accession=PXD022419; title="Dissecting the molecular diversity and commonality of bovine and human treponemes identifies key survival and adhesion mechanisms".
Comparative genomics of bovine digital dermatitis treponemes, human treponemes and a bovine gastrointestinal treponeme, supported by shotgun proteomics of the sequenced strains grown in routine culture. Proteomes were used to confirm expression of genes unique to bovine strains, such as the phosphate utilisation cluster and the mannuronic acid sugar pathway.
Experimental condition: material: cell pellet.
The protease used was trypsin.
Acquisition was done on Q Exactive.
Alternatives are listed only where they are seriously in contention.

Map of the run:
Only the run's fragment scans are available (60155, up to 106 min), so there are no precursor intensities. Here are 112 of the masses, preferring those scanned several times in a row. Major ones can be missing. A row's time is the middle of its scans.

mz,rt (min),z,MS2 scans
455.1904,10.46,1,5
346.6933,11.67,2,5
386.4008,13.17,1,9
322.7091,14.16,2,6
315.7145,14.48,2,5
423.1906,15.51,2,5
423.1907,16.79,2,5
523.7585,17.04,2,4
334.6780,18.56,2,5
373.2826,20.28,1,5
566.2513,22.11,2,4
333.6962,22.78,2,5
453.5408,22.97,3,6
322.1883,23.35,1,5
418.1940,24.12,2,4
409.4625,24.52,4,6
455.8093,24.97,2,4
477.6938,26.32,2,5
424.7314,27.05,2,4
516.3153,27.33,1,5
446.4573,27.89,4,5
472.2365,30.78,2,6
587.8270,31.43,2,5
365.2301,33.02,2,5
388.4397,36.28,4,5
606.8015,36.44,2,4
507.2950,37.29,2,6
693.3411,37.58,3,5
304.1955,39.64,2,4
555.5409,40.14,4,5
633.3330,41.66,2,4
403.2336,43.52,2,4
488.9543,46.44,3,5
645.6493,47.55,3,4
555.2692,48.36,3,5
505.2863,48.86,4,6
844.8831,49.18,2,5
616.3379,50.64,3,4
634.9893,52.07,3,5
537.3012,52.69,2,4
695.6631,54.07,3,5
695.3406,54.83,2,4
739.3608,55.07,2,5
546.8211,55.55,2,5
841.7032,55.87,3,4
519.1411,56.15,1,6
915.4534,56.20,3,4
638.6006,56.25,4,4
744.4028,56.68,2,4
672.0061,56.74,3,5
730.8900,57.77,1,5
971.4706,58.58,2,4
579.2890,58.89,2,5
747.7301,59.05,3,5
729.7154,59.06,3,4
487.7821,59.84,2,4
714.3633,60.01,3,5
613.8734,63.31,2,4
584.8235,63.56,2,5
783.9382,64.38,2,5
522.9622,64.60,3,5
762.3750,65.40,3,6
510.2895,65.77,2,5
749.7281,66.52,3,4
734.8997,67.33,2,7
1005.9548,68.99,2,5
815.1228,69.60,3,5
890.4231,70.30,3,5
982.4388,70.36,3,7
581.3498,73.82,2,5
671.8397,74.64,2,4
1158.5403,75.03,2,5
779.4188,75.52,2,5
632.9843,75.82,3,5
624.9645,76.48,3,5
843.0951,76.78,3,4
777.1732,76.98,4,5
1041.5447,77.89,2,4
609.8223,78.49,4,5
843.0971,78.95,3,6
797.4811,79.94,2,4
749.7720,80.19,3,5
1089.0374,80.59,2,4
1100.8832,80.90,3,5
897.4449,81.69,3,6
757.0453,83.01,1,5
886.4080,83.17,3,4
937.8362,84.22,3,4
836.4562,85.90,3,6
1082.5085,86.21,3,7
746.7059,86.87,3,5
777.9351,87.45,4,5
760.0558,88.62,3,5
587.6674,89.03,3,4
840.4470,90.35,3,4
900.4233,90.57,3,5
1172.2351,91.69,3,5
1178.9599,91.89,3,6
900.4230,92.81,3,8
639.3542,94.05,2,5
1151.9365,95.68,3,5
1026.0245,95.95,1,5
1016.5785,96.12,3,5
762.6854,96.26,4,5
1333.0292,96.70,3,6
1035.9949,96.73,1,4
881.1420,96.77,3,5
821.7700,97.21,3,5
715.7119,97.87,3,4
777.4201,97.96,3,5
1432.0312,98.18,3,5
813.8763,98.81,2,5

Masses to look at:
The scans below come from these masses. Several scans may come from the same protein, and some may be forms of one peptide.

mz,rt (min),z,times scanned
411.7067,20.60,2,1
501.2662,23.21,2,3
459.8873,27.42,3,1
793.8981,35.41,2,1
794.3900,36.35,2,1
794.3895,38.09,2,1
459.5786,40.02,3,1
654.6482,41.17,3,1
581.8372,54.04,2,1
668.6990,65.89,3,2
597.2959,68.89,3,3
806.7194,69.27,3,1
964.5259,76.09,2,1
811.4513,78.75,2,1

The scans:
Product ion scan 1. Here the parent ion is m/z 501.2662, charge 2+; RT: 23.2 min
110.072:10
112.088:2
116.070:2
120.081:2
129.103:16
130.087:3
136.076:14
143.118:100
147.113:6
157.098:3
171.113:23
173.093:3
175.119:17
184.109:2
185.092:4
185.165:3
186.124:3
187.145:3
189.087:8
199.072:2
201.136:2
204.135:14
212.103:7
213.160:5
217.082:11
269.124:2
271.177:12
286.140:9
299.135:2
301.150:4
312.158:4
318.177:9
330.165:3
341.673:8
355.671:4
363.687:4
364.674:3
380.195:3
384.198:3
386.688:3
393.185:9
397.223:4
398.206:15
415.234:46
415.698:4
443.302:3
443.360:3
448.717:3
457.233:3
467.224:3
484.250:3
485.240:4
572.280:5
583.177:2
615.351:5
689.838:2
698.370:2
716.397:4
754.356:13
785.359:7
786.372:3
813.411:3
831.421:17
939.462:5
Possible sequences: {"AVDTISPNGK": 0.99}
Peak annotations:
- y1-18, 129.103
- y1-17, 130.087
- a2, 143.118
- y1, 147.113
- internal-SP-28, 157.098
- b2, 171.113
- internal-PN-28, 184.109
- internal-SP, 185.092
- y2-18, 186.124
- internal-DT-28, 189.087
- internal-DT-18, 199.072
- y2, 204.135
- internal-PN, 212.103
- internal-DT, 217.082
- internal-PNG, 269.124
- b3, 286.140
- internal-SPN, 299.135
- y3-17, 301.150
- internal-DTI-18, 312.158
- y3, 318.177
- internal-DTI, 330.165
- y4-18, 397.223
- y4-17, 398.206
- y4, 415.234
- y9-17^2, 457.233
- y5-18, 484.250
- y5-17, 485.240
- y6, 615.351
- y7, 716.397
- y8-18, 813.411
- y8, 831.421

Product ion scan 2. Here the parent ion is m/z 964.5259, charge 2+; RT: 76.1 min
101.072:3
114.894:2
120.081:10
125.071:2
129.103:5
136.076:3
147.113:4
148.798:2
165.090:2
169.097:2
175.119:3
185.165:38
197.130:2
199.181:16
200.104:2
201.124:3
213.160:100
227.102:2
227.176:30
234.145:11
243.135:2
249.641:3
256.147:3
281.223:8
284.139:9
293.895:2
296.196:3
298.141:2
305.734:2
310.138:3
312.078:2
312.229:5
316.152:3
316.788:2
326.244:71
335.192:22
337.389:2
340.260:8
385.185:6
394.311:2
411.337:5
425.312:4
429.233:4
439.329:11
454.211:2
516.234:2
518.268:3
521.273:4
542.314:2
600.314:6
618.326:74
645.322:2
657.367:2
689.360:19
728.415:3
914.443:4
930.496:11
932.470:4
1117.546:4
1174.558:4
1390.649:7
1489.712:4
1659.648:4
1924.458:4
Possible sequences: {"VLLLVTDLEQDAPWTSK": 0.99}
Peak annotations:
- Q immonium, 101.072
- y1-18, 129.103
- y1, 147.113
- internal-AP, 169.097
- a2, 185.165
- internal-LL-28, 199.181
- internal-VT, 201.124
- b2, 213.160
- internal-LL, 227.176
- y2, 234.145
- internal-LE, 243.135
- internal-PW-28, 256.147
- internal-PW, 284.139
- internal-VTD-18, 298.141
- internal-VTD, 316.152
- b3, 326.244
- y3, 335.192
- internal-LLL, 340.260
- internal-PWT, 385.185
- a4, 411.337
- internal-LVTD, 429.233
- b4, 439.329
- y4, 521.273
- y5-18, 600.314
- y5, 618.326
- y6, 689.360
- y8-18, 914.443
- y12, 1390.649
- y13, 1489.712

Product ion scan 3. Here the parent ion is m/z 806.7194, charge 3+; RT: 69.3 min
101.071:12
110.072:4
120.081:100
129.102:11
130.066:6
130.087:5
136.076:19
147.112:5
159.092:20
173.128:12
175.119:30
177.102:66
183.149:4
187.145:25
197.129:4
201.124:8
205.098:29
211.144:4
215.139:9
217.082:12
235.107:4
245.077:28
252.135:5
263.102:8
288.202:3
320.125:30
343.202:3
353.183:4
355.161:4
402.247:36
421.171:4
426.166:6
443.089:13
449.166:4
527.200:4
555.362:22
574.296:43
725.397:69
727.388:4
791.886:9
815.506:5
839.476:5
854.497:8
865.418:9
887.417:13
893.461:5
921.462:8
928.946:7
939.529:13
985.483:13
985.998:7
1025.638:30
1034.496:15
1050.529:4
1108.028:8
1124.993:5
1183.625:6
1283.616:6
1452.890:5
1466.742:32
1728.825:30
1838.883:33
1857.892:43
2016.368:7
Possible sequences: {"GFDEIQFDYIRFPTDGDNLR": 0.99}
Peak annotations:
- Q immonium, 101.071
- F immonium, 120.081
- Y immonium, 136.076
- y1, 175.119
- a2, 177.102
- b2, 205.098
- internal-TD, 217.082
- internal-FD-28, 235.107
- internal-DE, 245.077
- internal-FD, 263.102
- y2, 288.202
- b3, 320.125
- y3, 402.247
- a4, 421.171
- internal-FDY, 426.166
- b4, 449.166
- y5, 574.296
- b14^2, 865.418
- y8, 887.417
- y15^2, 928.946
- y16^2, 985.483
- y9, 1034.496
- y12, 1466.742
- y14, 1728.825
- y15-18, 1838.883

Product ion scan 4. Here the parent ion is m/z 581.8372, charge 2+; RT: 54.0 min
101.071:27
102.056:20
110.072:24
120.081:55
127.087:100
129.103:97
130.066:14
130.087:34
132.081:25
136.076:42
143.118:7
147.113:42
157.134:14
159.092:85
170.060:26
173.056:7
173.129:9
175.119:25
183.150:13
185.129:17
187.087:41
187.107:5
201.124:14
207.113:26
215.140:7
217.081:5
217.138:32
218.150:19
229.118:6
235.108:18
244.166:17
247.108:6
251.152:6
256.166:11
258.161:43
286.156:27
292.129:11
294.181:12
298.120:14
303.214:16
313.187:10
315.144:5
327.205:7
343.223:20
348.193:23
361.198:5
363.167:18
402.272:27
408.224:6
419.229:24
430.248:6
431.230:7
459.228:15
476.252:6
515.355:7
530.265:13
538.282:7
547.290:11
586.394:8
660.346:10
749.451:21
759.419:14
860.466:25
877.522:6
Possible sequences: {"VWQYAIAIAK": 0.99}
Peak annotations:
- Q immonium, 101.071
- y1-18, 129.103
- y1-17, 130.087
- Y immonium, 136.076
- y1, 147.113
- W immonium, 159.092
- y2-17, 201.124
- y2, 218.150
- internal-AIA, 256.166
- a2, 258.161
- b2, 286.156
- internal-YAI, 348.193
- internal-QYA, 363.167
- y4, 402.272
- internal-YAIA, 419.229
- internal-QYAI, 476.252
- y5, 515.355
- y6, 586.394
- y7, 749.451
- y8, 877.522

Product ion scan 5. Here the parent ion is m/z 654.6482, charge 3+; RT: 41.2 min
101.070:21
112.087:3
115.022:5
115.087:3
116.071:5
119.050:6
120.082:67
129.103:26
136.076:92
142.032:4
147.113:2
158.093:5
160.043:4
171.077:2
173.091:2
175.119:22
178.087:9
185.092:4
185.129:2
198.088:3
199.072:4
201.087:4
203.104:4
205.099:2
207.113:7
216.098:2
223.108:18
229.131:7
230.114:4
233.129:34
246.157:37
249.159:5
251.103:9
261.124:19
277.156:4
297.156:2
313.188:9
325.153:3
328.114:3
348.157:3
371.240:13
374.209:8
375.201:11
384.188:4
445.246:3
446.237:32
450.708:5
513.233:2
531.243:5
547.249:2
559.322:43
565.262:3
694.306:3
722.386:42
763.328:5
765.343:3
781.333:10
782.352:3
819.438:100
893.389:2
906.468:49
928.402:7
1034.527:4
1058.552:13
Possible sequences: {"YSGKEESFQSPYLAEAR": 0.99}
Peak annotations:
- Q immonium, 101.070
- R-17 immonium, 112.087
- F immonium, 120.082
- Y immonium, 136.076
- y1-17, 158.093
- internal-AE-28, 173.091
- y1, 175.119
- internal-SP, 185.092
- internal-LA, 185.129
- internal-QS-18, 198.088
- internal-AE, 201.087
- internal-QS, 216.098
- a2, 223.108
- y2-17, 229.131
- internal-PY-28, 233.129
- y2, 246.157
- internal-YL-28, 249.159
- b2, 251.103
- internal-PY, 261.124
- internal-YL, 277.156
- internal-SPY, 348.157
- internal-PYL, 374.209
- y3, 375.201
- internal-PYLA, 445.246
- y4, 446.237
- b5-18, 547.249
- y5, 559.322
- b5, 565.262
- b6, 694.306
- y6, 722.386
- b7-18, 763.328
- b7, 781.333
- y7, 819.438
- y8, 906.468
- b8, 928.402
- y9, 1034.527

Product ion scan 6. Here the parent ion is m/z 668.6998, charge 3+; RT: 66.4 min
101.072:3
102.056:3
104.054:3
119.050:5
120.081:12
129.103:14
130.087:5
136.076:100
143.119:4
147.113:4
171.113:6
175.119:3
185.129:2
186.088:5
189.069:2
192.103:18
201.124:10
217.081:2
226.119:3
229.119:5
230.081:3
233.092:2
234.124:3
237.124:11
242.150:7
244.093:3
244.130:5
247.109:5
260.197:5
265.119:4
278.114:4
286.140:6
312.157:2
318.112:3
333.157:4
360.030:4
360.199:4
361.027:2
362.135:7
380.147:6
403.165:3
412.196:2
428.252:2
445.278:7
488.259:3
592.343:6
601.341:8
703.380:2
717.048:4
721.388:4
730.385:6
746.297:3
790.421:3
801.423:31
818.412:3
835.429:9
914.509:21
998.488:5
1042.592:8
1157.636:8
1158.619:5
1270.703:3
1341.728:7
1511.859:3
Possible sequences: {"YTDIGLALDKIAEIQQGR": 0.99}
Peak annotations:
- Q immonium, 101.072
- E immonium, 102.056
- Y immonium, 136.076
- internal-IG-28, 143.119
- internal-IG, 171.113
- y1, 175.119
- internal-LA, 185.129
- internal-QG, 186.088
- internal-DI-28, 201.124
- internal-TD, 217.081
- internal-DI, 229.119
- a2, 237.124
- internal-IQ, 242.150
- internal-DK, 244.130
- b2-18, 247.109
- b2, 265.119
- internal-DIG, 286.140
- y3, 360.199
- b3-18, 362.135
- b3, 380.147
- internal-ALDK, 428.252
- y4, 488.259
- y5, 601.341
- y6, 730.385
- y7, 801.423
- y8, 914.509
- y9, 1042.592
- y10, 1157.636
- y11, 1270.703
- y14, 1511.859

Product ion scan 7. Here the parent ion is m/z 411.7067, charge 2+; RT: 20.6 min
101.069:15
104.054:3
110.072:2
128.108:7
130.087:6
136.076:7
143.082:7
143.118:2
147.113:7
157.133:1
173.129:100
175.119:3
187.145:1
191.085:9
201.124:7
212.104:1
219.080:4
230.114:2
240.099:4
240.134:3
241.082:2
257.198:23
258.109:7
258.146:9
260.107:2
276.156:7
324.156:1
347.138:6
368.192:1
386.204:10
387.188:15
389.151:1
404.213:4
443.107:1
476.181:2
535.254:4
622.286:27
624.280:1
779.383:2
Possible sequences: {"SLSMQEK": 0.99}
Peak annotations:
- M immonium, 104.054
- y1-17, 130.087
- y1, 147.113
- a2, 173.129
- internal-SM-28, 191.085
- b2, 201.124
- internal-SM, 219.080
- internal-QE-28, 230.114
- internal-QE-18, 240.099
- internal-QE, 258.109
- y2-18, 258.146
- internal-MQ, 260.107
- y2, 276.156
- internal-SMQ, 347.138
- y6^2, 368.192
- y3-18, 386.204
- y3-17, 387.188
- internal-MQE, 389.151
- y3, 404.213
- internal-SMQE, 476.181
- y4, 535.254
- y5, 622.286

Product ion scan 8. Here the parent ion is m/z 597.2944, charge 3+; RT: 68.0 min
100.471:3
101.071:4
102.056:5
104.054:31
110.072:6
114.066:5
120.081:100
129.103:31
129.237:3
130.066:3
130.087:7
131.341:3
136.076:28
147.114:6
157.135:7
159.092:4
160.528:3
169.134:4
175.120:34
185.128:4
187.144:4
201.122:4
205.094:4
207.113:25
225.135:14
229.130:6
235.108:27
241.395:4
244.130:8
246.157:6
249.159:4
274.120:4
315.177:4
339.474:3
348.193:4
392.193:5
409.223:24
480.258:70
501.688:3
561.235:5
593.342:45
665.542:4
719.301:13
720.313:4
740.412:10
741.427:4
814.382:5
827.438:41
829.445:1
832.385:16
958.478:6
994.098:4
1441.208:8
Possible sequences: {"GMDKESALMSFLAYAR": 0.90, "GMDKESAIMSFLAYAR": 0.10}
Leucine and isoleucine cannot be told apart here.
Peak annotations, taking the likeliest candidate:
- E immonium, 102.056
- M immonium, 104.054
- F immonium, 120.081
- Y immonium, 136.076
- internal-AL-28, 157.135
- y1, 175.120
- internal-AL, 185.128
- internal-SF-28, 207.113
- y2-17, 229.130
- internal-SF, 235.108
- internal-DK, 244.130
- y2, 246.157
- internal-SFL, 348.193
- y3-17, 392.193
- y3, 409.223
- y4, 480.258
- b5, 561.235
- y5, 593.342
- b7, 719.301
- y6, 740.412
- b8-18, 814.382
- y7, 827.438
- b8, 832.385
- y8, 958.478

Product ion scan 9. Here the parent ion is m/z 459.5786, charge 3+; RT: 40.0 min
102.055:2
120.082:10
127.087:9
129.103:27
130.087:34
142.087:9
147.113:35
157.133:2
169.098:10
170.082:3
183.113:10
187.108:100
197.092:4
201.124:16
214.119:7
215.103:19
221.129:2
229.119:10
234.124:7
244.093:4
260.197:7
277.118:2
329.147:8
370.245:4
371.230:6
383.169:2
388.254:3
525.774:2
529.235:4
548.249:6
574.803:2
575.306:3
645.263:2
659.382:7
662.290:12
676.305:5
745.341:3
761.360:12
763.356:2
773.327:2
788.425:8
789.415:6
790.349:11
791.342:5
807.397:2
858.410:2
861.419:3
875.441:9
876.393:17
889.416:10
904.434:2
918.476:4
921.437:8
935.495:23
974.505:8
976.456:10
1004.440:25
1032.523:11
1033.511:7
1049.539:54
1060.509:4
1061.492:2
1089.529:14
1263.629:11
Possible sequences: {"IDVNFERDQIK": 0.99}
Peak annotations:
- E immonium, 102.055
- F immonium, 120.082
- y1-18, 129.103
- y1-17, 130.087
- y1, 147.113
- a2, 201.124
- b2, 229.119
- y2, 260.197
- internal-DVN, 329.147
- y3-18, 370.245
- y3-17, 371.230
- y3, 388.254
- internal-ERDQ, 529.235
- internal-FERD, 548.249
- y9^2, 574.803
- y5, 659.382
- y6, 788.425
- y7-17, 918.476
- y7, 935.495
- y8-17, 1032.523
- y8, 1049.539
- y10, 1263.629

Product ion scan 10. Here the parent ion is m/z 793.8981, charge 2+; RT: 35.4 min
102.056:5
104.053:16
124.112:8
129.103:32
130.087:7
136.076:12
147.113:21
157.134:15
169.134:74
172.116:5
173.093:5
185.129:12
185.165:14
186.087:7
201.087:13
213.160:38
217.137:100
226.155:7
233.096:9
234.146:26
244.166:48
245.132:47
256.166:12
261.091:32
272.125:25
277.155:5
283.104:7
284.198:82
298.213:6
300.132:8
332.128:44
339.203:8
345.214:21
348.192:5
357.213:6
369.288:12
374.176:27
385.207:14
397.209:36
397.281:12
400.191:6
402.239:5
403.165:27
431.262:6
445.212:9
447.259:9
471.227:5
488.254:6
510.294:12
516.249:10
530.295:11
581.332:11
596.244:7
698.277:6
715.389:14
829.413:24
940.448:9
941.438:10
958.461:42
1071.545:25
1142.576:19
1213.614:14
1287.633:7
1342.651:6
Possible sequences: {"IMEAAIENGQNATPK": 0.99}
Peak annotations:
- E immonium, 102.056
- M immonium, 104.053
- y1-18, 129.103
- y1-17, 130.087
- y1, 147.113
- a2, 217.137
- y2-18, 226.155
- y2, 244.166
- b2, 245.132
- internal-AAI, 256.166
- internal-EAA, 272.125
- internal-NGQ, 300.132
- internal-MEA, 332.128
- y3, 345.214
- b3, 374.176
- internal-EAAI, 385.207
- internal-MEAA, 403.165
- b4, 445.212
- a5, 488.254
- b5, 516.249
- y5, 530.295
- y8, 829.413
- y9-18, 940.448
- y9-17, 941.438
- y9, 958.461
- y10, 1071.545
- y11, 1142.576
- y12, 1213.614
- y13, 1342.651

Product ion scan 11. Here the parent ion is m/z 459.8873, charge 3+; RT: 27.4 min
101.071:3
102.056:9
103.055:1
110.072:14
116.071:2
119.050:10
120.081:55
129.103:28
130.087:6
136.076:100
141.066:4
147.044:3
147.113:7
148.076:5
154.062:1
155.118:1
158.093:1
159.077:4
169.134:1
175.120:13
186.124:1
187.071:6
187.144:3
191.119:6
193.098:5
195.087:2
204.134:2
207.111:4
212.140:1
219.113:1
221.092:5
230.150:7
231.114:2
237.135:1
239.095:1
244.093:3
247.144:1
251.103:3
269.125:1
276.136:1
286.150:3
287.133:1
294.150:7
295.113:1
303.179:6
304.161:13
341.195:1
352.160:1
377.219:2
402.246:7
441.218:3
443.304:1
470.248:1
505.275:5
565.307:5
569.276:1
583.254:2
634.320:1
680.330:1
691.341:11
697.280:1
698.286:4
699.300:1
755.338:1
Possible sequences: {"KYYNEDYVQR": 0.99}
Peak annotations:
- Q immonium, 101.071
- E immonium, 102.056
- Y immonium, 136.076
- y1-17, 158.093
- y1, 175.120
- b3-18^2, 219.113
- b4-18^2, 276.136
- y2-17, 286.150
- y2, 303.179
- y3, 402.246
- y4, 565.307
- b4, 569.276
- y5, 680.330

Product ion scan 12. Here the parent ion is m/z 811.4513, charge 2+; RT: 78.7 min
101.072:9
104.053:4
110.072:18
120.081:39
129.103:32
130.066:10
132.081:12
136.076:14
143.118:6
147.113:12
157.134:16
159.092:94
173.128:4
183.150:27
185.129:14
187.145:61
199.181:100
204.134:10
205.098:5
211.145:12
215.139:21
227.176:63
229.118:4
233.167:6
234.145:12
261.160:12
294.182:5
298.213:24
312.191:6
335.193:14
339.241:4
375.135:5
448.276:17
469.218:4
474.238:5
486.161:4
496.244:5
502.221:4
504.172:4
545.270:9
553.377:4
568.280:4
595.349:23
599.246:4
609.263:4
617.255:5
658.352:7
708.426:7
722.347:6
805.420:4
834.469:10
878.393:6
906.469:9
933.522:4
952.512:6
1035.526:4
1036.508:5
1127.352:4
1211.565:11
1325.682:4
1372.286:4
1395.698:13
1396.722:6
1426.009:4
Possible sequences: {"IIALDDSWLFLTSK": 0.99}
Peak annotations:
- F immonium, 120.081
- y1-18, 129.103
- y1, 147.113
- internal-IA-28, 157.134
- W immonium, 159.092
- internal-IA, 185.129
- internal-LT-28, 187.145
- a2, 199.181
- internal-LT, 215.139
- b2, 227.176
- internal-LD, 229.118
- internal-LF-28, 233.167
- y2, 234.145
- internal-LF, 261.160
- b3, 298.213
- y3, 335.193
- y4, 448.276
- internal-DDSW, 504.172
- y5, 595.349
- y6, 708.426

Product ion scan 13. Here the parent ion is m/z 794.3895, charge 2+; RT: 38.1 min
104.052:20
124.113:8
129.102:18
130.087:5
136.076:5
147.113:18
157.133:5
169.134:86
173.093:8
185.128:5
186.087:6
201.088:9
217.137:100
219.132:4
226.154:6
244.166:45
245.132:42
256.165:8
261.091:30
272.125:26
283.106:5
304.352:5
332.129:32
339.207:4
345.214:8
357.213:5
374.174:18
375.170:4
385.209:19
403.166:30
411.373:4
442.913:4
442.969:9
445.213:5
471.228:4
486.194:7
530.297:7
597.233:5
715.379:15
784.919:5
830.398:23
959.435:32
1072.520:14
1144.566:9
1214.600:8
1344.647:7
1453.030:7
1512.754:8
Compared with scan 10, the neutral mass is about 0.98 Da heavier. Shared peaks include that scan's b2, b3, b4, y1, y2, y3 and y5. Moved by the same mass: that scan's y8 to 830.398, y9 to 959.435, y10 to 1072.520, y12 to 1214.600.
Possible sequences: {"IMEAAIEN[+0.9840]GQNATPK": 0.99}
Peak annotations:
- M immonium, 104.052
- y1-18, 129.102
- y1-17, 130.087
- y1, 147.113
- internal-AI-28, 157.133
- internal-AT, 173.093
- internal-AI, 185.128
- internal-GQ, 186.087
- internal-EA, 201.088
- a2, 217.137
- y2-18, 226.154
- y2, 244.166
- b2, 245.132
- internal-AAI, 256.165
- internal-ME, 261.091
- internal-EAA, 272.125
- internal-MEA, 332.129
- y3, 345.214
- b3, 374.174
- internal-EAAI, 385.209
- internal-MEAA, 403.166
- b4, 445.213
- y9-18^2, 471.228
- y5, 530.297
- y7, 715.379
- y8, 830.398
- y9, 959.435
- y10, 1072.520
- y12, 1214.600

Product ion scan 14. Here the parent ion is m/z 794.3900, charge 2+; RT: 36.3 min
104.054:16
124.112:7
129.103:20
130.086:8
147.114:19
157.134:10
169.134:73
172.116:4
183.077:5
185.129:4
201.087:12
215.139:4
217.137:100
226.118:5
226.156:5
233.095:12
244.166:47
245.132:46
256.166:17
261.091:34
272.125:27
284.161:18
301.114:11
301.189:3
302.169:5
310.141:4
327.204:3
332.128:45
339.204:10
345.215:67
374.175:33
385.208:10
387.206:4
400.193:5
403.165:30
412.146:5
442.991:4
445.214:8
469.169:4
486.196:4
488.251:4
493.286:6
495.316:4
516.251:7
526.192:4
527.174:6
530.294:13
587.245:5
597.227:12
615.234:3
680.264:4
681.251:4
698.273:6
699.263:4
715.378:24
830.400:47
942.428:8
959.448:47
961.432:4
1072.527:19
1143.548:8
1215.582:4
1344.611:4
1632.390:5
The same precursor as scan 13, but 2 min earlier. The peaks in common include scan 13's y1, y2, y3, y5, y7, y8, y9 and y10.
Possible sequences: {"IMEAAIEN[+0.9840]GQNATPK": 0.99}
Peak annotations:
- M immonium, 104.054
- y1-18, 129.103
- y1-17, 130.086
- y1, 147.114
- internal-AI-28, 157.134
- internal-EA-18, 183.077
- internal-AI, 185.129
- internal-EA, 201.087
- a2, 217.137
- y2-18, 226.156
- internal-ME-28, 233.095
- y2, 244.166
- b2, 245.132
- internal-AAI, 256.166
- internal-ME, 261.091
- internal-EAA, 272.125
- internal-N[+0.9840]GQ, 301.114
- y3-18, 327.204
- internal-MEA, 332.128
- y3, 345.215
- b3, 374.175
- internal-EAAI, 385.208
- internal-MEAA, 403.165
- b4, 445.214
- a5, 488.251
- b5, 516.251
- y5, 530.294
- y7, 715.378
- y8, 830.400
- y9-17, 942.428
- y9, 959.448
- y10, 1072.527
- b13, 1344.611

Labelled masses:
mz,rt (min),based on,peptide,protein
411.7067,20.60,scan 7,SLSMQEK,VWA domain-containing protein (A0A0B7GYV4)
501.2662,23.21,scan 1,AVDTISPNGK,VWA domain-containing protein (A0A0B7GYV4)
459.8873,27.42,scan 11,KYYNEDYVQR,DUF4015 domain-containing protein (A0AAE6IRY8)
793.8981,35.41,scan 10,IMEAAIENGQNATPK,Outer membrane protein beta-barrel domain-containing protein (A0AAE6M798)
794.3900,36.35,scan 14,IMEAAIEN[+0.9840]GQNATPK,Outer membrane protein beta-barrel domain-containing protein (A0AAE6M798)
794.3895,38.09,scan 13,IMEAAIEN[+0.9840]GQNATPK,Outer membrane protein beta-barrel domain-containing protein (A0AAE6M798)
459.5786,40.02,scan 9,IDVNFERDQIK,Outer membrane protein beta-barrel domain-containing protein (A0AAE6M798)
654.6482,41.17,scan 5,YSGKEESFQSPYLAEAR,VWA domain-containing protein (A0A0B7GYV4)
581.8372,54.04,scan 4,VWQYAIAIAK,DUF4015 domain-containing protein (A0AAE6IRY8)
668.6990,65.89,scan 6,YTDIGLALDKIAEIQQGR,VWA domain-containing protein (A0A0B7GYV4)
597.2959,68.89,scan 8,GMDKESALMSFLAYAR,DUF4015 domain-containing protein (A0AAE6IRY8)
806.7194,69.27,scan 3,GFDEIQFDYIRFPTDGDNLR,DUF4015 domain-containing protein (A0AAE6IRY8)
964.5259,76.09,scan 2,VLLLVTDLEQDAPWTSK,VWA domain-containing protein (A0A0B7GYV4)
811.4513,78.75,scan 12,IIALDDSWLFLTSK,DUF4015 domain-containing protein (A0AAE6IRY8)

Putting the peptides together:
- Scans 1, 2, 5, 6 and 7: 5 peptides of VWA domain-containing protein (FUT82_10550, A0A0B7GYV4, Treponema phagedenis). These scans cover residues 38-44, 98-125 and 133-166 of its 219 residues.
- Scans 3, 4, 8, 11 and 12: 5 peptides of DUF4015 domain-containing protein (FUT82_04125, A0AAE6IRY8, Treponema phagedenis). These scans cover residues 73-86, 494-503, 509-528, 538-553 and 651-660 of its 695 residues.
- Scans 9, 10, 13 and 14: 2 peptides of Outer membrane protein beta-barrel domain-containing protein (FUT82_05695, A0AAE6M798, Treponema phagedenis). These scans cover residues 249-274 of its 293 residues.